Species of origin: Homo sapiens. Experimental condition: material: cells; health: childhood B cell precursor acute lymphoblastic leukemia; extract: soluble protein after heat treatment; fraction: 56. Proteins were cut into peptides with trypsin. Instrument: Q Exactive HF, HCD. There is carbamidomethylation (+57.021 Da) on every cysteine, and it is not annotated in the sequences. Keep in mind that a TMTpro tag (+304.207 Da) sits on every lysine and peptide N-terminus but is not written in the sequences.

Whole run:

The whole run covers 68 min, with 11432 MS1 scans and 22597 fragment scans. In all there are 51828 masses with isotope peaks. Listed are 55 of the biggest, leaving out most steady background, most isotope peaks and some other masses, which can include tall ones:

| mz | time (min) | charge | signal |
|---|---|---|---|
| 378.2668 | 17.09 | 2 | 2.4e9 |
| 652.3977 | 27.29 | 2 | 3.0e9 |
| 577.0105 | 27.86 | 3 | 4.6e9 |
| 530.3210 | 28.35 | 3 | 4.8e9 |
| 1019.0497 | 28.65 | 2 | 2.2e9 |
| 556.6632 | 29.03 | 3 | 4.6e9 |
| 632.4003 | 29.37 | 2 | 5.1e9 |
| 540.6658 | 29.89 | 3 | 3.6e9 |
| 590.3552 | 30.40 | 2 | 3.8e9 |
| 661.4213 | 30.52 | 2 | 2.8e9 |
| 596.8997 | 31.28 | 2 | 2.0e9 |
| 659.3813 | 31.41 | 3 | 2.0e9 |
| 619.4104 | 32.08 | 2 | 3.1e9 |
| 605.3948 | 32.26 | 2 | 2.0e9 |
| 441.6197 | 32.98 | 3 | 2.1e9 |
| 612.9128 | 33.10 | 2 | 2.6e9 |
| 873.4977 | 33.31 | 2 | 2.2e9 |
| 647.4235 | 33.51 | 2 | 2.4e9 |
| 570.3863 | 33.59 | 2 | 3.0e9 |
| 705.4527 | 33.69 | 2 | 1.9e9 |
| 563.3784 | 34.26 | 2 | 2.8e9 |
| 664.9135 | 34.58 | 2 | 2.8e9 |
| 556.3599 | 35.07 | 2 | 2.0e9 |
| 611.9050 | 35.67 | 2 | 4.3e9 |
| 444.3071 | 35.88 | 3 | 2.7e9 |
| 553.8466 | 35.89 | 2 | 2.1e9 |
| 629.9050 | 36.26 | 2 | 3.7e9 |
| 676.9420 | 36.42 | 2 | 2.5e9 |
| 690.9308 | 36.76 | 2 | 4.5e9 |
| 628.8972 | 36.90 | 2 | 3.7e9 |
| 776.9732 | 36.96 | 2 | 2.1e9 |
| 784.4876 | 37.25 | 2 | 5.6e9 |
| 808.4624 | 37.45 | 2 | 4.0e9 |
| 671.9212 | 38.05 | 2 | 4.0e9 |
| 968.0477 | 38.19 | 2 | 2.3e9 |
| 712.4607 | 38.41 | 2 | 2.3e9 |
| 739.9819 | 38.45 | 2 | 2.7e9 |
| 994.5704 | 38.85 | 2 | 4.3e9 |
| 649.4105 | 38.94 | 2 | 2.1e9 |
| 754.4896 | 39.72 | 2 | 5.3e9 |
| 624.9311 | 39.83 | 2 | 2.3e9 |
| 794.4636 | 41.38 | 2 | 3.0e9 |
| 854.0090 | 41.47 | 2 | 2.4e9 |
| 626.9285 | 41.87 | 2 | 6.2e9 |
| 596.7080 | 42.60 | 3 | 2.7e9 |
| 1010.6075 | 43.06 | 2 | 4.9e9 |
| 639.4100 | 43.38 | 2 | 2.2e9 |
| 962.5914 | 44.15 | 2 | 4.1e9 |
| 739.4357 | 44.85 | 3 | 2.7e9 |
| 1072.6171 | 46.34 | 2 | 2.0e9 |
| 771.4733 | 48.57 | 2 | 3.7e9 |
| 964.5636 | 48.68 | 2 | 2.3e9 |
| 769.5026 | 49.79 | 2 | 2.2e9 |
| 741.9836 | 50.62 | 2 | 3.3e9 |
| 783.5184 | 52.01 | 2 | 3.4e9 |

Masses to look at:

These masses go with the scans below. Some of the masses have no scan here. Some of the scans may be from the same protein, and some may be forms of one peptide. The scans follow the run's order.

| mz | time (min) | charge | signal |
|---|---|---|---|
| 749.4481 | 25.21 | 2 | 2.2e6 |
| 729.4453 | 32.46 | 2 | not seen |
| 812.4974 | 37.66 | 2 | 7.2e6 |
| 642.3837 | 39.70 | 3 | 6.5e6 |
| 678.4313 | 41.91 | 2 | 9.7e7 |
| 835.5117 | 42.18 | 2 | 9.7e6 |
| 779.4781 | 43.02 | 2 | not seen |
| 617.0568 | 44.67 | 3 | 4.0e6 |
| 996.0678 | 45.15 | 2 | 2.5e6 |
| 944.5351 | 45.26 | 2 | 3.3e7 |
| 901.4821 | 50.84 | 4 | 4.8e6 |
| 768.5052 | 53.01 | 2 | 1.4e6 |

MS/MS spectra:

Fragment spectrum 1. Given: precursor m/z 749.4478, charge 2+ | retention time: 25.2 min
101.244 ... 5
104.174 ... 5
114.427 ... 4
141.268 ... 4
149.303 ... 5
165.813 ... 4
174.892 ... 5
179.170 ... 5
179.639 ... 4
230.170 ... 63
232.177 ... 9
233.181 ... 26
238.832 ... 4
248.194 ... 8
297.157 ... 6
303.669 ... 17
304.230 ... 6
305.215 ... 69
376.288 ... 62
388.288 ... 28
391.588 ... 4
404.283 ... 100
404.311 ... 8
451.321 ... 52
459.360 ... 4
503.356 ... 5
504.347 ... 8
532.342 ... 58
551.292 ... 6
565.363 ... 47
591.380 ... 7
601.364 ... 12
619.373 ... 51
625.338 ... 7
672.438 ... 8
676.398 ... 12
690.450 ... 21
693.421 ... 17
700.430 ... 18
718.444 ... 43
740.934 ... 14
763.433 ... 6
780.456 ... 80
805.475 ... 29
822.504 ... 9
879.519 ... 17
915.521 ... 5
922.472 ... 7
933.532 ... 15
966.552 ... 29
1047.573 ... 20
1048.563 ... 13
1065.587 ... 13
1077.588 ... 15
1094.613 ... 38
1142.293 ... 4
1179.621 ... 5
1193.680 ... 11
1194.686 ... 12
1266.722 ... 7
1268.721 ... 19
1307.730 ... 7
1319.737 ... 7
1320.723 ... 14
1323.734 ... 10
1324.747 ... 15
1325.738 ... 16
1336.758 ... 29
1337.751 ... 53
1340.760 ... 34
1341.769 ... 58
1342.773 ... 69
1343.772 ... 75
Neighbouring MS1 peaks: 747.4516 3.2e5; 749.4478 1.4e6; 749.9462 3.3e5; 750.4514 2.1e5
Labelled peaks:
305.215: whole tag
376.288: a1
404.283: b1
451.321: y1
504.347: a2
532.342: b2
565.363: y2
591.380: a3
601.364: b3-H2O
619.373: b3
676.398: y3-NH3
690.450: a4
693.421: y3
700.430: b4-H2O
718.444: b4
740.934: p-NH3 2+
763.433: y4-NH3
780.456: y4
805.475: b5
879.519: y5
915.521: b6-H2O
933.532: b6
966.552: y6
1047.573: b7
1077.588: y7-NH3
1094.613: y7
Top candidate: VQSVSQNK (confidence 99%)

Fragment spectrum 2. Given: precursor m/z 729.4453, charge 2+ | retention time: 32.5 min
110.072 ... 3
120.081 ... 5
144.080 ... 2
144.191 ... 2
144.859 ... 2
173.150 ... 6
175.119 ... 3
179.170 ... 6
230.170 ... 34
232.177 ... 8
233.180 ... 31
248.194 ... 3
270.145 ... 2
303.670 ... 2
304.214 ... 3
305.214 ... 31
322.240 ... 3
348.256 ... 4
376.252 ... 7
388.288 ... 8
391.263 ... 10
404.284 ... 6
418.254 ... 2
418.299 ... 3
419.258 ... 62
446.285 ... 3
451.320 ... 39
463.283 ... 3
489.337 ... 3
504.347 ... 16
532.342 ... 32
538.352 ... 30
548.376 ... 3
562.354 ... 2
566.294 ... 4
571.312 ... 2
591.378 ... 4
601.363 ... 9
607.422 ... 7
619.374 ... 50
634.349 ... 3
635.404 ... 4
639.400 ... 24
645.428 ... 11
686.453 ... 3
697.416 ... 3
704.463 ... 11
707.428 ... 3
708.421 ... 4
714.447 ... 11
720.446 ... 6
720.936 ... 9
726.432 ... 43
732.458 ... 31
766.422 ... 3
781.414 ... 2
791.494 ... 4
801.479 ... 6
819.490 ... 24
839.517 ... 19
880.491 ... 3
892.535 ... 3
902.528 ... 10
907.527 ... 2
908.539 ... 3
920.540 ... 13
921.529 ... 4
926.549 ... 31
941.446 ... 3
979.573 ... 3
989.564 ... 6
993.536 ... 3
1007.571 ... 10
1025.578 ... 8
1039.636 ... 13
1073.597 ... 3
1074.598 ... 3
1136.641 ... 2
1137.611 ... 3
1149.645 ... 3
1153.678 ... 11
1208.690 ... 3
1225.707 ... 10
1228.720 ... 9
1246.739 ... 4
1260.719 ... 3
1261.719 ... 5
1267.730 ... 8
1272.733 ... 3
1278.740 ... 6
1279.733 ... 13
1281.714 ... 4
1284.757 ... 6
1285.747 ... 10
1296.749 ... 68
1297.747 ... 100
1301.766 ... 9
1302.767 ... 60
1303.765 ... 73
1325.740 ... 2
Labelled peaks:
305.214: whole tag
391.263: a1
419.258: b1
451.320: y1
504.347: a2
532.342: b2
538.352: y2
591.378: a3
601.363: b3-H2O
619.374: b3
639.400: y3
704.463: a4
708.421: y4-H2O
714.447: b4-H2O
720.446: p-H2O 2+
720.936: p-NH3 2+
726.432: y4
732.458: b4
791.494: a5
801.479: b5-H2O
819.490: b5
839.517: y5
902.528: b6-H2O
908.539: y6-H2O
920.540: b6
926.549: y6
979.573: a7
989.564: b7-H2O
1007.571: b7
1039.636: y7
Top candidate: NLSLSTSK (confidence 99%)

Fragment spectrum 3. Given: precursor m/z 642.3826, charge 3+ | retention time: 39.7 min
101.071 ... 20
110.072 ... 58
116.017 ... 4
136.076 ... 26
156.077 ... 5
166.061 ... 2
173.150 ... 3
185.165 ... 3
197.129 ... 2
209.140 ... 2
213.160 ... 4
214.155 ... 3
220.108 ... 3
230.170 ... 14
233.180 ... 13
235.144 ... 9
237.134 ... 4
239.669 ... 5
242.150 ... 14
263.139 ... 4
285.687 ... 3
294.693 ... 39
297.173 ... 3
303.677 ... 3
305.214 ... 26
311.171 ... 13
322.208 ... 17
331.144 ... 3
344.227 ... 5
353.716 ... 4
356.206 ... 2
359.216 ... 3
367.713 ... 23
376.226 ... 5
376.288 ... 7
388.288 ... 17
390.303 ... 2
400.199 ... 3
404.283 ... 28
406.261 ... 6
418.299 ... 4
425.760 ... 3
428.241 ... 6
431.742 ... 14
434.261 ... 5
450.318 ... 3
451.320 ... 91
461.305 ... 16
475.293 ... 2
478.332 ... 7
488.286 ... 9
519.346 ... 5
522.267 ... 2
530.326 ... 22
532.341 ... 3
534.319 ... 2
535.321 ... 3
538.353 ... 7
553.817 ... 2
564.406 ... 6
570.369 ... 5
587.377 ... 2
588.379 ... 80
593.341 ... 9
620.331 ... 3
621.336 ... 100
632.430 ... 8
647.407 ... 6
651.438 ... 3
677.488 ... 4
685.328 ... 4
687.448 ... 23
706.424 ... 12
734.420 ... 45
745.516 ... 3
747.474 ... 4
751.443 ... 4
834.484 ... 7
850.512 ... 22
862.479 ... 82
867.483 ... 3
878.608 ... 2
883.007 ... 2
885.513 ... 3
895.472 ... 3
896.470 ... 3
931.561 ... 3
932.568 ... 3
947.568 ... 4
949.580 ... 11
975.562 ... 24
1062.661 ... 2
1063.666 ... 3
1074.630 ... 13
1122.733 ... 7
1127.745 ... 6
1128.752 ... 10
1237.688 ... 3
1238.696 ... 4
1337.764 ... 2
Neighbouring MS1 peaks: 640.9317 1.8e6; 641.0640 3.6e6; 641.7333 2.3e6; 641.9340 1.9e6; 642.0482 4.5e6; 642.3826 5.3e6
Labelled peaks:
101.071: immonium Q
110.072: immonium H
136.076: immonium Y
185.165: int IV-CO
209.140: int VH-CO
213.160: int IV
214.155: int IQ-CO
235.144: int VY-CO
237.134: int VH
242.150: int IQ
263.139: int VY
294.693: y2 2+
305.214: whole tag
331.144: int GCI
344.227: y3 2+
376.226: int IVY
376.288: a1
400.199: int YVH
404.283: b1
425.760: y4 2+
451.320: y1
461.305: b2
475.293: y5 2+
570.369: y2-H2O
588.379: y2
593.341: a3
621.336: b3
687.448: y3
706.424: a4
734.420: b4
834.484: a5
850.512: y4
862.479: b5
947.568: a6
949.580: y5
975.562: b6
1062.661: y6
1063.666: y6 isotope
1074.630: b7
1237.688: b8
1238.696: b8 isotope
Top candidate: VGCIQIVYVHK at M+1 (confidence 99%)

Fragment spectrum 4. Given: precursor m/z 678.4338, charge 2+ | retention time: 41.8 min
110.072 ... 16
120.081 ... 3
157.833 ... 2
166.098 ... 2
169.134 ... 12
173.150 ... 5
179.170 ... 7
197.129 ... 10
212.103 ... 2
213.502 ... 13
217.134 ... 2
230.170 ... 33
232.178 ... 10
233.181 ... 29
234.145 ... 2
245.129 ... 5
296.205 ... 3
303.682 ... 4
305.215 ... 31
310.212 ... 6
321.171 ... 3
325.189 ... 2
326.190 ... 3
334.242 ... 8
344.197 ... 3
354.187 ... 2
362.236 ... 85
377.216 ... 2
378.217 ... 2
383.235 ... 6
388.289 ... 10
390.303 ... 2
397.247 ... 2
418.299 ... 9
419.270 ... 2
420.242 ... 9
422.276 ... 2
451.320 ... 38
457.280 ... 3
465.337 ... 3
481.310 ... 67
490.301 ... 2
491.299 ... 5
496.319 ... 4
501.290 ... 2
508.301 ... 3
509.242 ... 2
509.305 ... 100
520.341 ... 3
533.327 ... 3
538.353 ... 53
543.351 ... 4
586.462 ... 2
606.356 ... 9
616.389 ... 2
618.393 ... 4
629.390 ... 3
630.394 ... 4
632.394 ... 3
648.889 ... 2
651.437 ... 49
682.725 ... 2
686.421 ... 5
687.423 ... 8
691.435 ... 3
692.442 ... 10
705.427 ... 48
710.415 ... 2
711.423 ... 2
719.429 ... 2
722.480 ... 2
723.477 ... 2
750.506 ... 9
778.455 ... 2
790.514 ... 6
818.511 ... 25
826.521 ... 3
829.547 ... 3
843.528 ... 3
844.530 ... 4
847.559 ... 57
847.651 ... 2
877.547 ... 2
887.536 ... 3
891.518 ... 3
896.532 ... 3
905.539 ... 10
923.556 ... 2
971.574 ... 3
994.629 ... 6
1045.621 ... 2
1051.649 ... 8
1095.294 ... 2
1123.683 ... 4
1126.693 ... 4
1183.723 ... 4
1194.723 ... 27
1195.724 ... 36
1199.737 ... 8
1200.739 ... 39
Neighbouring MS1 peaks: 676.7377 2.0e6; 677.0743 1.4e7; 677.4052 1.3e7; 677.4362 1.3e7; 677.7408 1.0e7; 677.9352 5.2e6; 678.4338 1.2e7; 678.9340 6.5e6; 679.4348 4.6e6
Labelled peaks:
120.081: immonium F
169.134: int PV-CO
197.129: int PV
217.134: int FP-CO
245.129: int FP
305.215: whole tag
310.212: int PVL
334.242: a1
344.197: int FPV
362.236: b1
397.247: int PVLS
451.320: y1
457.280: int FPVL
481.310: a2
491.299: b2-H2O
509.305: b2
520.341: y2-H2O
538.353: y2
606.356: b3
651.437: y3
687.423: b4-H2O
705.427: b4
750.506: y4
790.514: a5
818.511: b5
829.547: y5-H2O
847.559: y5
877.547: a6
887.536: b6-H2O
905.539: b6
994.629: y6
Top candidate: GFPVLSK (confidence 99%)

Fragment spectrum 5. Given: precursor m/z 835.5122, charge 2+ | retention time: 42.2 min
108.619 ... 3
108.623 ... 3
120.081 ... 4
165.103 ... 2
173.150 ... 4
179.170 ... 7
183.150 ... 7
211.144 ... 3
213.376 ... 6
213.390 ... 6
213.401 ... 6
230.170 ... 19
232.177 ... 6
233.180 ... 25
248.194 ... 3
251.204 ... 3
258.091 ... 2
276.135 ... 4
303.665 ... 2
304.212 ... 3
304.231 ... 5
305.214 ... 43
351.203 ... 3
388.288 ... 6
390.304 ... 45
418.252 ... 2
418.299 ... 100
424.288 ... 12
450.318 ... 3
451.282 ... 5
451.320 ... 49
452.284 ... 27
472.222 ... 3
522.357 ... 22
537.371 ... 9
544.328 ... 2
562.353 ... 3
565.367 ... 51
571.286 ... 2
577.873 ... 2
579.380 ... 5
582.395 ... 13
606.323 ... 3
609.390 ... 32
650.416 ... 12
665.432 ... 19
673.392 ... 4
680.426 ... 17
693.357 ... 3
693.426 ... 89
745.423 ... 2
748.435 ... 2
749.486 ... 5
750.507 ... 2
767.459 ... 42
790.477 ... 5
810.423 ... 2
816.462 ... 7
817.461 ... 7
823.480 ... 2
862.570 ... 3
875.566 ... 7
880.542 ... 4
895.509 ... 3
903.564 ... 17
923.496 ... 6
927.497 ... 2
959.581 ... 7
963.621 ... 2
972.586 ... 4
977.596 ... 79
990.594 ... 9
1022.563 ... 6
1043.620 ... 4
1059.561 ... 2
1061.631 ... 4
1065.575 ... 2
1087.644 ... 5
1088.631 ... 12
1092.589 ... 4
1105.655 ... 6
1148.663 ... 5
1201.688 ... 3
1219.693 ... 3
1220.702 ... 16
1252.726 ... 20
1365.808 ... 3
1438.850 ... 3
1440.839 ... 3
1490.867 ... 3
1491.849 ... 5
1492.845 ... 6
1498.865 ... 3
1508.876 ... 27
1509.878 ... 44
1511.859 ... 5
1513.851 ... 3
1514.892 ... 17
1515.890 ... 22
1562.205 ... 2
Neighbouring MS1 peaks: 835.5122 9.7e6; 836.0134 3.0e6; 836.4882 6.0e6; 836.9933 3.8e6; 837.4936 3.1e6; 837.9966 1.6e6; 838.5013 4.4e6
Labelled peaks:
120.081: immonium F
183.150: int PI-CO
211.144: int PI
276.135: int FQ
305.214: whole tag
390.304: a1
418.299: b1
451.320: y1
522.357: y2
537.371: a2
544.328: y8-H2O 2+
565.367: b2
609.390: y3
665.432: a3
680.426: y4
693.426: b3
767.459: y5
790.477: b4
875.566: a5
880.542: y6
903.564: b5
959.581: y7-H2O
972.586: b6-H2O
977.596: y7
990.594: b6
1043.620: b7-H2O
1061.631: b7
1087.644: y8-H2O
1088.631: y8-NH3
1105.655: y8
1148.663: b8
1201.688: b9-H2O
1219.693: b9
1252.726: y9
Top candidate: IFQPISASAK (confidence 99%)

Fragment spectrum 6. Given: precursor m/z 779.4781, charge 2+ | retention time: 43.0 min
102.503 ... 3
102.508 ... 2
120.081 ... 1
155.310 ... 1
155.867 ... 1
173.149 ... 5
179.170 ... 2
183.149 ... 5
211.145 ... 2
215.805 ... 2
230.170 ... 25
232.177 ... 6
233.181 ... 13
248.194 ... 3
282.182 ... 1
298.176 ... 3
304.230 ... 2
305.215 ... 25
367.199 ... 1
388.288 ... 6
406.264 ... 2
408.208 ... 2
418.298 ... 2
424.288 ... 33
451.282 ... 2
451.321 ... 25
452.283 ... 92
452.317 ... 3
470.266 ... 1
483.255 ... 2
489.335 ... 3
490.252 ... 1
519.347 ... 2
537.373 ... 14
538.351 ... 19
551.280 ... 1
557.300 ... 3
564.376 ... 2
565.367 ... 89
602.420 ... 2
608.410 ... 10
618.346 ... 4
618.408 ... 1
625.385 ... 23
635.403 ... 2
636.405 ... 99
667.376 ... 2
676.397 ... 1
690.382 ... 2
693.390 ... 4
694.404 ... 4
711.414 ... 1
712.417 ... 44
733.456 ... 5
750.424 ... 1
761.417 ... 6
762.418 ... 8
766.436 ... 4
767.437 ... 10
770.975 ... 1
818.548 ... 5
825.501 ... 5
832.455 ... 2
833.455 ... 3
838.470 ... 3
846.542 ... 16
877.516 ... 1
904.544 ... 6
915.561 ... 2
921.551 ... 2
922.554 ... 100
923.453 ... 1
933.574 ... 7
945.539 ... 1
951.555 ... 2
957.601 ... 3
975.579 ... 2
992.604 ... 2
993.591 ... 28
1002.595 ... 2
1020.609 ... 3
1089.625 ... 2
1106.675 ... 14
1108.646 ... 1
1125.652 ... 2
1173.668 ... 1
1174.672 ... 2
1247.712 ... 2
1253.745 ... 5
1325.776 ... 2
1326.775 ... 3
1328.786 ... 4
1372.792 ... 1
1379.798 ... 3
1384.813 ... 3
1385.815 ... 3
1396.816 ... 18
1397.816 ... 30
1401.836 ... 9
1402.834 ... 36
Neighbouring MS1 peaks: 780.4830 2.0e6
Labelled peaks:
120.081: immonium F
183.149: int PI-CO
211.145: int PI
282.182: int LAP
298.176: int PIS
305.215: whole tag
424.288: a1
451.321: y1
452.283: b1
537.373: a2
538.351: y2
565.367: b2
608.410: a3
625.385: y3
636.405: b3
694.404: y4-H2O
712.417: y4
733.456: b4
818.548: a5
825.501: y5
846.542: b5
904.544: y6-H2O
915.561: b6-H2O
922.554: y6
933.574: b6
975.579: y7-H2O
993.591: y7
1002.595: b7-H2O
1020.609: b7
1089.625: b8-H2O
1106.675: y8
Top candidate: FLAPISSSK (confidence 99%)

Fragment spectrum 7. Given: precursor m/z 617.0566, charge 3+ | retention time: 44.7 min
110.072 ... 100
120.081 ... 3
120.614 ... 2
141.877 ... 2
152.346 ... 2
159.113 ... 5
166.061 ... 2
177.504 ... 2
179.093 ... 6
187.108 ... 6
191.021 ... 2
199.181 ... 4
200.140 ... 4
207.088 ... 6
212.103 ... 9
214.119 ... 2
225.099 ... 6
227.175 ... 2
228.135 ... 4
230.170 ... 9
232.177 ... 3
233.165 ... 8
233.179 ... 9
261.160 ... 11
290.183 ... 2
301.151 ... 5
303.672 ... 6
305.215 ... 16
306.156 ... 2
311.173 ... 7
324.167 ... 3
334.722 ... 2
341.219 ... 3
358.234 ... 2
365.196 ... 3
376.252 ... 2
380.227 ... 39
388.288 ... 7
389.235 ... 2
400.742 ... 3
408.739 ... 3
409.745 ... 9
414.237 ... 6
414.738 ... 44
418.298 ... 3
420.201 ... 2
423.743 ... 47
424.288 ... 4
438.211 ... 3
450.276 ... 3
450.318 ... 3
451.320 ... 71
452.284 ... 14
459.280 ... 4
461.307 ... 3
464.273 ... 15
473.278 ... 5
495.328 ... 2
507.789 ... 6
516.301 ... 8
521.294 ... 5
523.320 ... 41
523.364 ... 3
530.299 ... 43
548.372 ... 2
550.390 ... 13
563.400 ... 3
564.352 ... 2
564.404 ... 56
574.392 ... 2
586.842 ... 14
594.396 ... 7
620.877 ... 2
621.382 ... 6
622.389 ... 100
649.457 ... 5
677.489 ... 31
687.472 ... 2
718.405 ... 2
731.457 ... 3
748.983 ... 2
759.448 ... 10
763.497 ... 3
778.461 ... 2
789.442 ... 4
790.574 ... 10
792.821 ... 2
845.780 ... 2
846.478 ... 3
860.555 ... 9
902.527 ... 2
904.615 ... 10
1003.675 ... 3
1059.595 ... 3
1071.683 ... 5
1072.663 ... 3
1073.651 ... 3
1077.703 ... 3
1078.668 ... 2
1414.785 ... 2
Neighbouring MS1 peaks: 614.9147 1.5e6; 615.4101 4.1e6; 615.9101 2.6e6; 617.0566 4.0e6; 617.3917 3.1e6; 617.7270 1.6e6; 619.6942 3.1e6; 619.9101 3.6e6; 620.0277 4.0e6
Labelled peaks:
110.072: immonium H
120.081: immonium F
159.113: int SV-CO
187.108: int SV
199.181: int LL-CO
200.140: int NL-CO
207.088: int HS-H2O
214.119: int VN
225.099: int HS
227.175: int LL
228.135: int NL
301.151: int SVN
305.215: whole tag
306.156: int VHS-H2O
324.167: int VHS
341.219: int NLL
380.227: b4 2+
414.237: int SVNL
414.738: b5-H2O 2+
423.743: b5 2+
424.288: a1
438.211: int HSVN
451.320: y1
452.284: b1
464.273: b6-H2O 2+
473.278: b6 2+
495.328: a2
521.294: b7-H2O 2+
523.320: b2
530.299: b7 2+
564.404: y2
586.842: b8 2+
594.396: a3
622.389: b3
677.489: y3
731.457: a4
759.448: b4
790.574: y4
846.478: b5
904.615: y5
1003.675: y6
1059.595: b7
Top candidate: FAVHSVNLLLK (confidence 99%)

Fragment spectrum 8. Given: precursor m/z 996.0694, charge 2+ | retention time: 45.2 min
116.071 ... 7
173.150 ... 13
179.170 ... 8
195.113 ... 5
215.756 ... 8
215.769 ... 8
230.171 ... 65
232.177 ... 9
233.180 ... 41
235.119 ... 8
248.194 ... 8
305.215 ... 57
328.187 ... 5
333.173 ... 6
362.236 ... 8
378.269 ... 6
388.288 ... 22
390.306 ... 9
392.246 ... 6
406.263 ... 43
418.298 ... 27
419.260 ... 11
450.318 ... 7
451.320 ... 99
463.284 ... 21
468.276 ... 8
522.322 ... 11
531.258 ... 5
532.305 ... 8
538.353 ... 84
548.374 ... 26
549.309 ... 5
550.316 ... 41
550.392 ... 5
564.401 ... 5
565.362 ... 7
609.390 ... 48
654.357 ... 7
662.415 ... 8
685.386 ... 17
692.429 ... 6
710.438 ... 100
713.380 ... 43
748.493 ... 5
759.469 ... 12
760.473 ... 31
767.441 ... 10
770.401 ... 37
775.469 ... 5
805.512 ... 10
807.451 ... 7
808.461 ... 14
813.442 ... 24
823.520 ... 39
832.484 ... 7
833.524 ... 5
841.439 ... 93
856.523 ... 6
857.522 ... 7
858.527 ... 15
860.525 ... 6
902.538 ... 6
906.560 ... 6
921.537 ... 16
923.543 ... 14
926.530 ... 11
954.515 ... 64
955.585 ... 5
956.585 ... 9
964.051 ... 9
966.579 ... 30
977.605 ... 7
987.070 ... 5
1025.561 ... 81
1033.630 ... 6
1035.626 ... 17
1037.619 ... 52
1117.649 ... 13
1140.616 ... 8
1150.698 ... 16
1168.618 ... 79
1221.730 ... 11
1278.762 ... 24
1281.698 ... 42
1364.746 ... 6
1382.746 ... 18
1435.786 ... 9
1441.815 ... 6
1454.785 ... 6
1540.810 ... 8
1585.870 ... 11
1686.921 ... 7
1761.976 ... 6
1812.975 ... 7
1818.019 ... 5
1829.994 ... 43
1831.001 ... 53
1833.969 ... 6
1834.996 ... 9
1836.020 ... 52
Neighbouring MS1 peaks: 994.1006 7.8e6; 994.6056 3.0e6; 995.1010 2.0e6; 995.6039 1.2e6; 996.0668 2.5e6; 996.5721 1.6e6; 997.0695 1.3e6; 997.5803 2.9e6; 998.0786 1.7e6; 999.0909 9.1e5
Labelled peaks:
305.215: whole tag
328.187: int LAE[Methyl]
378.269: a1
406.263: b1
451.320: y1
463.284: b2
522.322: a3
532.305: b3-H2O
538.353: y2
550.316: b3
609.390: y3
685.386: a4
692.429: y4-H2O
710.438: y4
713.380: b4
770.401: b5
805.512: y5-H2O
813.442: a6
823.520: y5
841.439: b6
926.530: a7
954.515: b7
966.579: y6
987.070: p-H2O 2+
1025.561: b8
1037.619: y7
1140.616: a9
1150.698: y8
1168.618: b9
1221.730: y9
1278.762: y10
1281.698: b10
1364.746: b11-H2O
1382.746: b11
1435.786: b12-H2O
1441.815: y11
1540.810: b13
1585.870: y13
Top candidate: TGSYGALAE[Methyl]ITASK (confidence 90%)

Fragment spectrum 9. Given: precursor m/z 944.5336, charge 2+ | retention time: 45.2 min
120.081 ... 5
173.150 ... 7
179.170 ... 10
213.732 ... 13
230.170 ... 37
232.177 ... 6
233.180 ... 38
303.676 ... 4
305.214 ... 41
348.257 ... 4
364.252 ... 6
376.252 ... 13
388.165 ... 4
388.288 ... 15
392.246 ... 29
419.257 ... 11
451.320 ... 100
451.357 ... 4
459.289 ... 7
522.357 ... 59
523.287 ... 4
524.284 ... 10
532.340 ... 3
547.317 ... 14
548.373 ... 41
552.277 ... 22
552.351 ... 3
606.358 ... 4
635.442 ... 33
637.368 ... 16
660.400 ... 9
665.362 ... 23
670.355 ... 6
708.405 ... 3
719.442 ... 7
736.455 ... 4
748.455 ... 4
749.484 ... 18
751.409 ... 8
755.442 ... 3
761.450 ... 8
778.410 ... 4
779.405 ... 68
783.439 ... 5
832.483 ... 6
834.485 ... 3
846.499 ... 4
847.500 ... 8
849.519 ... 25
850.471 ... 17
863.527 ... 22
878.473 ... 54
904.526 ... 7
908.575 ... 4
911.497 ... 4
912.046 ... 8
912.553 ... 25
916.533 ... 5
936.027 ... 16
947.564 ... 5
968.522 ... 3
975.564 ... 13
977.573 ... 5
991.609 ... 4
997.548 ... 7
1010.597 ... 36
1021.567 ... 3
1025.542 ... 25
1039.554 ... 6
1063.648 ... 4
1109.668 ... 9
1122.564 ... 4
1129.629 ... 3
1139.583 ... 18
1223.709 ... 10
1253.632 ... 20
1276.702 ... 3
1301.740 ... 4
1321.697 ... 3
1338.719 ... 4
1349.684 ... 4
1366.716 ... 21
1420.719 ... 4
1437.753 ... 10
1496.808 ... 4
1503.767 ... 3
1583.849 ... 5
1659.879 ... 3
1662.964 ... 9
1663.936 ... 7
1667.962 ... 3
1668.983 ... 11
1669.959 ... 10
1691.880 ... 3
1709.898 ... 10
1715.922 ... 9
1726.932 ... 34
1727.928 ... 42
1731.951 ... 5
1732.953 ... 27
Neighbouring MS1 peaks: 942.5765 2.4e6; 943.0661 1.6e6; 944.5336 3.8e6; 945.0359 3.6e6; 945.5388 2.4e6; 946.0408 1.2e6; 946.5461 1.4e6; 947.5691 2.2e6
Labelled peaks:
120.081: immonium F
305.214: whole tag
364.252: a1
388.165: int CLN
392.246: b1
451.320: y1
522.357: y2
524.284: a2
552.277: b2
635.442: y3
637.368: a3
665.362: b3
749.484: y4
751.409: a4
779.405: b4
846.499: y5-NH3
863.527: y5
878.473: b5
936.027: p-NH3 2+
997.548: a6
1010.597: y6
1025.542: b6
1109.668: y7
1122.564: b7-NH3
1139.583: b7
1223.709: y8
1253.632: b8
1338.719: a9
1349.684: b9-NH3
1366.716: b9
1420.719: b10-NH3
1437.753: b10
Top candidate: SCLNVFNNLAK (confidence 99%)

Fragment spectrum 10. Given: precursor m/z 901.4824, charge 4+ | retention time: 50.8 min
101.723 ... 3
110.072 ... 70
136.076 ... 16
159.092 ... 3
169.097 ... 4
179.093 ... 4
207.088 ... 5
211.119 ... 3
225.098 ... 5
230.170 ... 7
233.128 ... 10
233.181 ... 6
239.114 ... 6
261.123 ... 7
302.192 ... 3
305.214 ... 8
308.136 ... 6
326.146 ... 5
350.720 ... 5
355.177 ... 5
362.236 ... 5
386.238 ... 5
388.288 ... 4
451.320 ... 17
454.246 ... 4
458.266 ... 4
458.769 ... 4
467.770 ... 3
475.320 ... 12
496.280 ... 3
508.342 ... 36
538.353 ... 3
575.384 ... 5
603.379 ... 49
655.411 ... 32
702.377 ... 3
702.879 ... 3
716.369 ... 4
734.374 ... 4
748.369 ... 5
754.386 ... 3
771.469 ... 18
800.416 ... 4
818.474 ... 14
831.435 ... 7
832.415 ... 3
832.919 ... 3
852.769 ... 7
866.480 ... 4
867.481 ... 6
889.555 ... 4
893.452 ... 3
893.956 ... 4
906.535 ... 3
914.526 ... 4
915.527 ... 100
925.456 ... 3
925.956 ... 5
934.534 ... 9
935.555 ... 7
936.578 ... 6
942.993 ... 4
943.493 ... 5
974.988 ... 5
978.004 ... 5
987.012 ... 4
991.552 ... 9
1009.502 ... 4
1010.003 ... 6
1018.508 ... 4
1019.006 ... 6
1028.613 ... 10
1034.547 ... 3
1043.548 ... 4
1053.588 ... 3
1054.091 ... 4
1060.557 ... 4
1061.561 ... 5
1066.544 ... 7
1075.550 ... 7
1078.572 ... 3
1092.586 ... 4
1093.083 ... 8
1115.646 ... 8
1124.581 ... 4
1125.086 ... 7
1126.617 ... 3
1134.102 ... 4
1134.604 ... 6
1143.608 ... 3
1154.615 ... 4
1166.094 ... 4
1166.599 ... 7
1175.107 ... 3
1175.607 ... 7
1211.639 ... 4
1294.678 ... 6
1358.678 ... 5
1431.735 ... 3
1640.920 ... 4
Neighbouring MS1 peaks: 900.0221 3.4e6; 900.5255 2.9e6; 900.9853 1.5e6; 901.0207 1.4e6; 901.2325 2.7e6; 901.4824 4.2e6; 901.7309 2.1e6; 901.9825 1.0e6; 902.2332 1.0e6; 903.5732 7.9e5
Labelled peaks:
110.072: immonium H
136.076: immonium Y
159.092: immonium W
169.097: int PA
207.088: int HS-H2O
211.119: int TH-CO
225.098: int HS
233.128: int PY-CO
239.114: int TH
261.123: int PY
305.214: whole tag
308.136: int THS-H2O
326.146: int THS
355.177: int PAW
362.236: b1
451.320: y1
454.246: int PAWV
458.266: y5 2+
458.769: y5 2+ isotope
475.320: b2
508.342: y2
575.384: a3
603.379: b3
655.411: y3
748.369: b11 2+
771.469: b5
818.474: y4
832.415: b13 2+
832.919: b13 2+ isotope
906.535: a6
915.527: y5
925.456: b14 2+
925.956: b14 2+ isotope
934.534: b6
974.988: b15 2+
991.552: b7
1009.502: b16-H2O 2+
1010.003: b16-H2O 2+ isotope
1018.508: b16 2+
1019.006: b16 2+ isotope
1028.613: y6
1053.588: y16 2+
1054.091: y16 2+ isotope
1066.544: b17-NH3 2+
1115.646: y7
1124.581: b18 2+
1125.086: b18 2+ isotope
1126.617: a8
1154.615: b8
1166.094: b19-H2O 2+
1166.599: b19-NH3 2+
1175.107: b19 2+
1175.607: b19 2+ isotope
1211.639: b9
1294.678: b10-CH4SO
1358.678: b10
1431.735: b11-CH4SO
Top candidate: GLQPAYGYGM[Oxidation]HPAWVSLVTHSLPYFGK at M+2 (confidence 99%)

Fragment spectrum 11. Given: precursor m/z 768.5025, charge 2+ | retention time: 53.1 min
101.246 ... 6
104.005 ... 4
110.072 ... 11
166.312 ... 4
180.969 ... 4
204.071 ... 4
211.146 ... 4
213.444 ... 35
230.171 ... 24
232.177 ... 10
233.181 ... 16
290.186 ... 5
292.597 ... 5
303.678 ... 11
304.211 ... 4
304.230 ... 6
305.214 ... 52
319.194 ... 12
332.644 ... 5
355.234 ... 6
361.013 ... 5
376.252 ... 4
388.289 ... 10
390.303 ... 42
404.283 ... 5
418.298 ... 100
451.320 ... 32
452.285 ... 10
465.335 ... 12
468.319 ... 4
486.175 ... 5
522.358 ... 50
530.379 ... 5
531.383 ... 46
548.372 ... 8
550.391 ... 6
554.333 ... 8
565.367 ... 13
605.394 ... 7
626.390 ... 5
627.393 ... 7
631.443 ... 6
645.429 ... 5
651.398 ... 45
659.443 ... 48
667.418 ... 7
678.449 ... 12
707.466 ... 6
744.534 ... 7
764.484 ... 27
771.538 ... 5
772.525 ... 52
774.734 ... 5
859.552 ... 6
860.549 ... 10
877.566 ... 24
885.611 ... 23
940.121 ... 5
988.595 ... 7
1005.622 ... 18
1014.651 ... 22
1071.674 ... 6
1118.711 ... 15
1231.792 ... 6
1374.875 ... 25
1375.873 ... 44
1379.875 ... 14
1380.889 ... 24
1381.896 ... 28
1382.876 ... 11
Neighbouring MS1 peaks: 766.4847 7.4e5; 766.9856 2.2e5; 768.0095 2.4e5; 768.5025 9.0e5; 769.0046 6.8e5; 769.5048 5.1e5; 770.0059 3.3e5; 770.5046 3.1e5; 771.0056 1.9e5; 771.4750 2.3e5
Labelled peaks:
305.214: whole tag
355.234: int LQL
390.303: a1
418.298: b1
451.320: y1
468.319: int LQLL
522.358: y2
531.383: b2
631.443: a3
651.398: y3
659.443: b3
744.534: a4
764.484: y4
772.525: b4
860.549: y5-NH3
877.566: y5
885.611: b5
988.595: y6-NH3
1005.622: y6
1014.651: b6
1118.711: y7
Top candidate: LLQLLQ[Deamidated]AK (confidence 99%)

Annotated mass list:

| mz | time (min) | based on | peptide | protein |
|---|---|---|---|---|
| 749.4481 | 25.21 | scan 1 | VQSVSQNK | NOL7 |
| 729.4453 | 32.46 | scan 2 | NLSLSTSK | VPS13C |
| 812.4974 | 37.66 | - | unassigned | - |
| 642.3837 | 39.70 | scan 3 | VGCIQIVYVHK at M+1 | VPS13C |
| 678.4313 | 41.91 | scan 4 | GFPVLSK | PRMT5 |
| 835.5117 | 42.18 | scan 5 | IFQPISASAK | VPS13C |
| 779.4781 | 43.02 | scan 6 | FLAPISSSK | PRMT5 |
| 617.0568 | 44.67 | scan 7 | FAVHSVNLLLK | VPS13C |
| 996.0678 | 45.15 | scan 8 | TGSYGALAE[Methyl]ITASK | PPP1R12A |
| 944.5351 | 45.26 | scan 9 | SCLNVFNNLAK | VPS13C |
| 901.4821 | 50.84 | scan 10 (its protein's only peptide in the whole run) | GLQPAYGYGM[Oxidation]HPAWVSLVTHSLPYFGK at M+2 | DOP1B (rests on one peptide) |
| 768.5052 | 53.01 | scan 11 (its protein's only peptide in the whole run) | LLQLLQ[Deamidated]AK | RAD51D (rests on one peptide) |

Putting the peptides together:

- Scans 2, 3, 5, 7 and 9: 5 peptides of Intermembrane lipid transfer protein VPS13C (VPS13C, Q709C8). These scans cover residues 295-304, 1700-1710, 2135-2142, 2394-2404 and 3356-3366 of its 3753 residues.
- Scans 4 and 6: 2 peptides of Protein arginine N-methyltransferase 5 (PRMT5, O14744). These scans cover residues 242-248 and 471-479 of its 637 residues.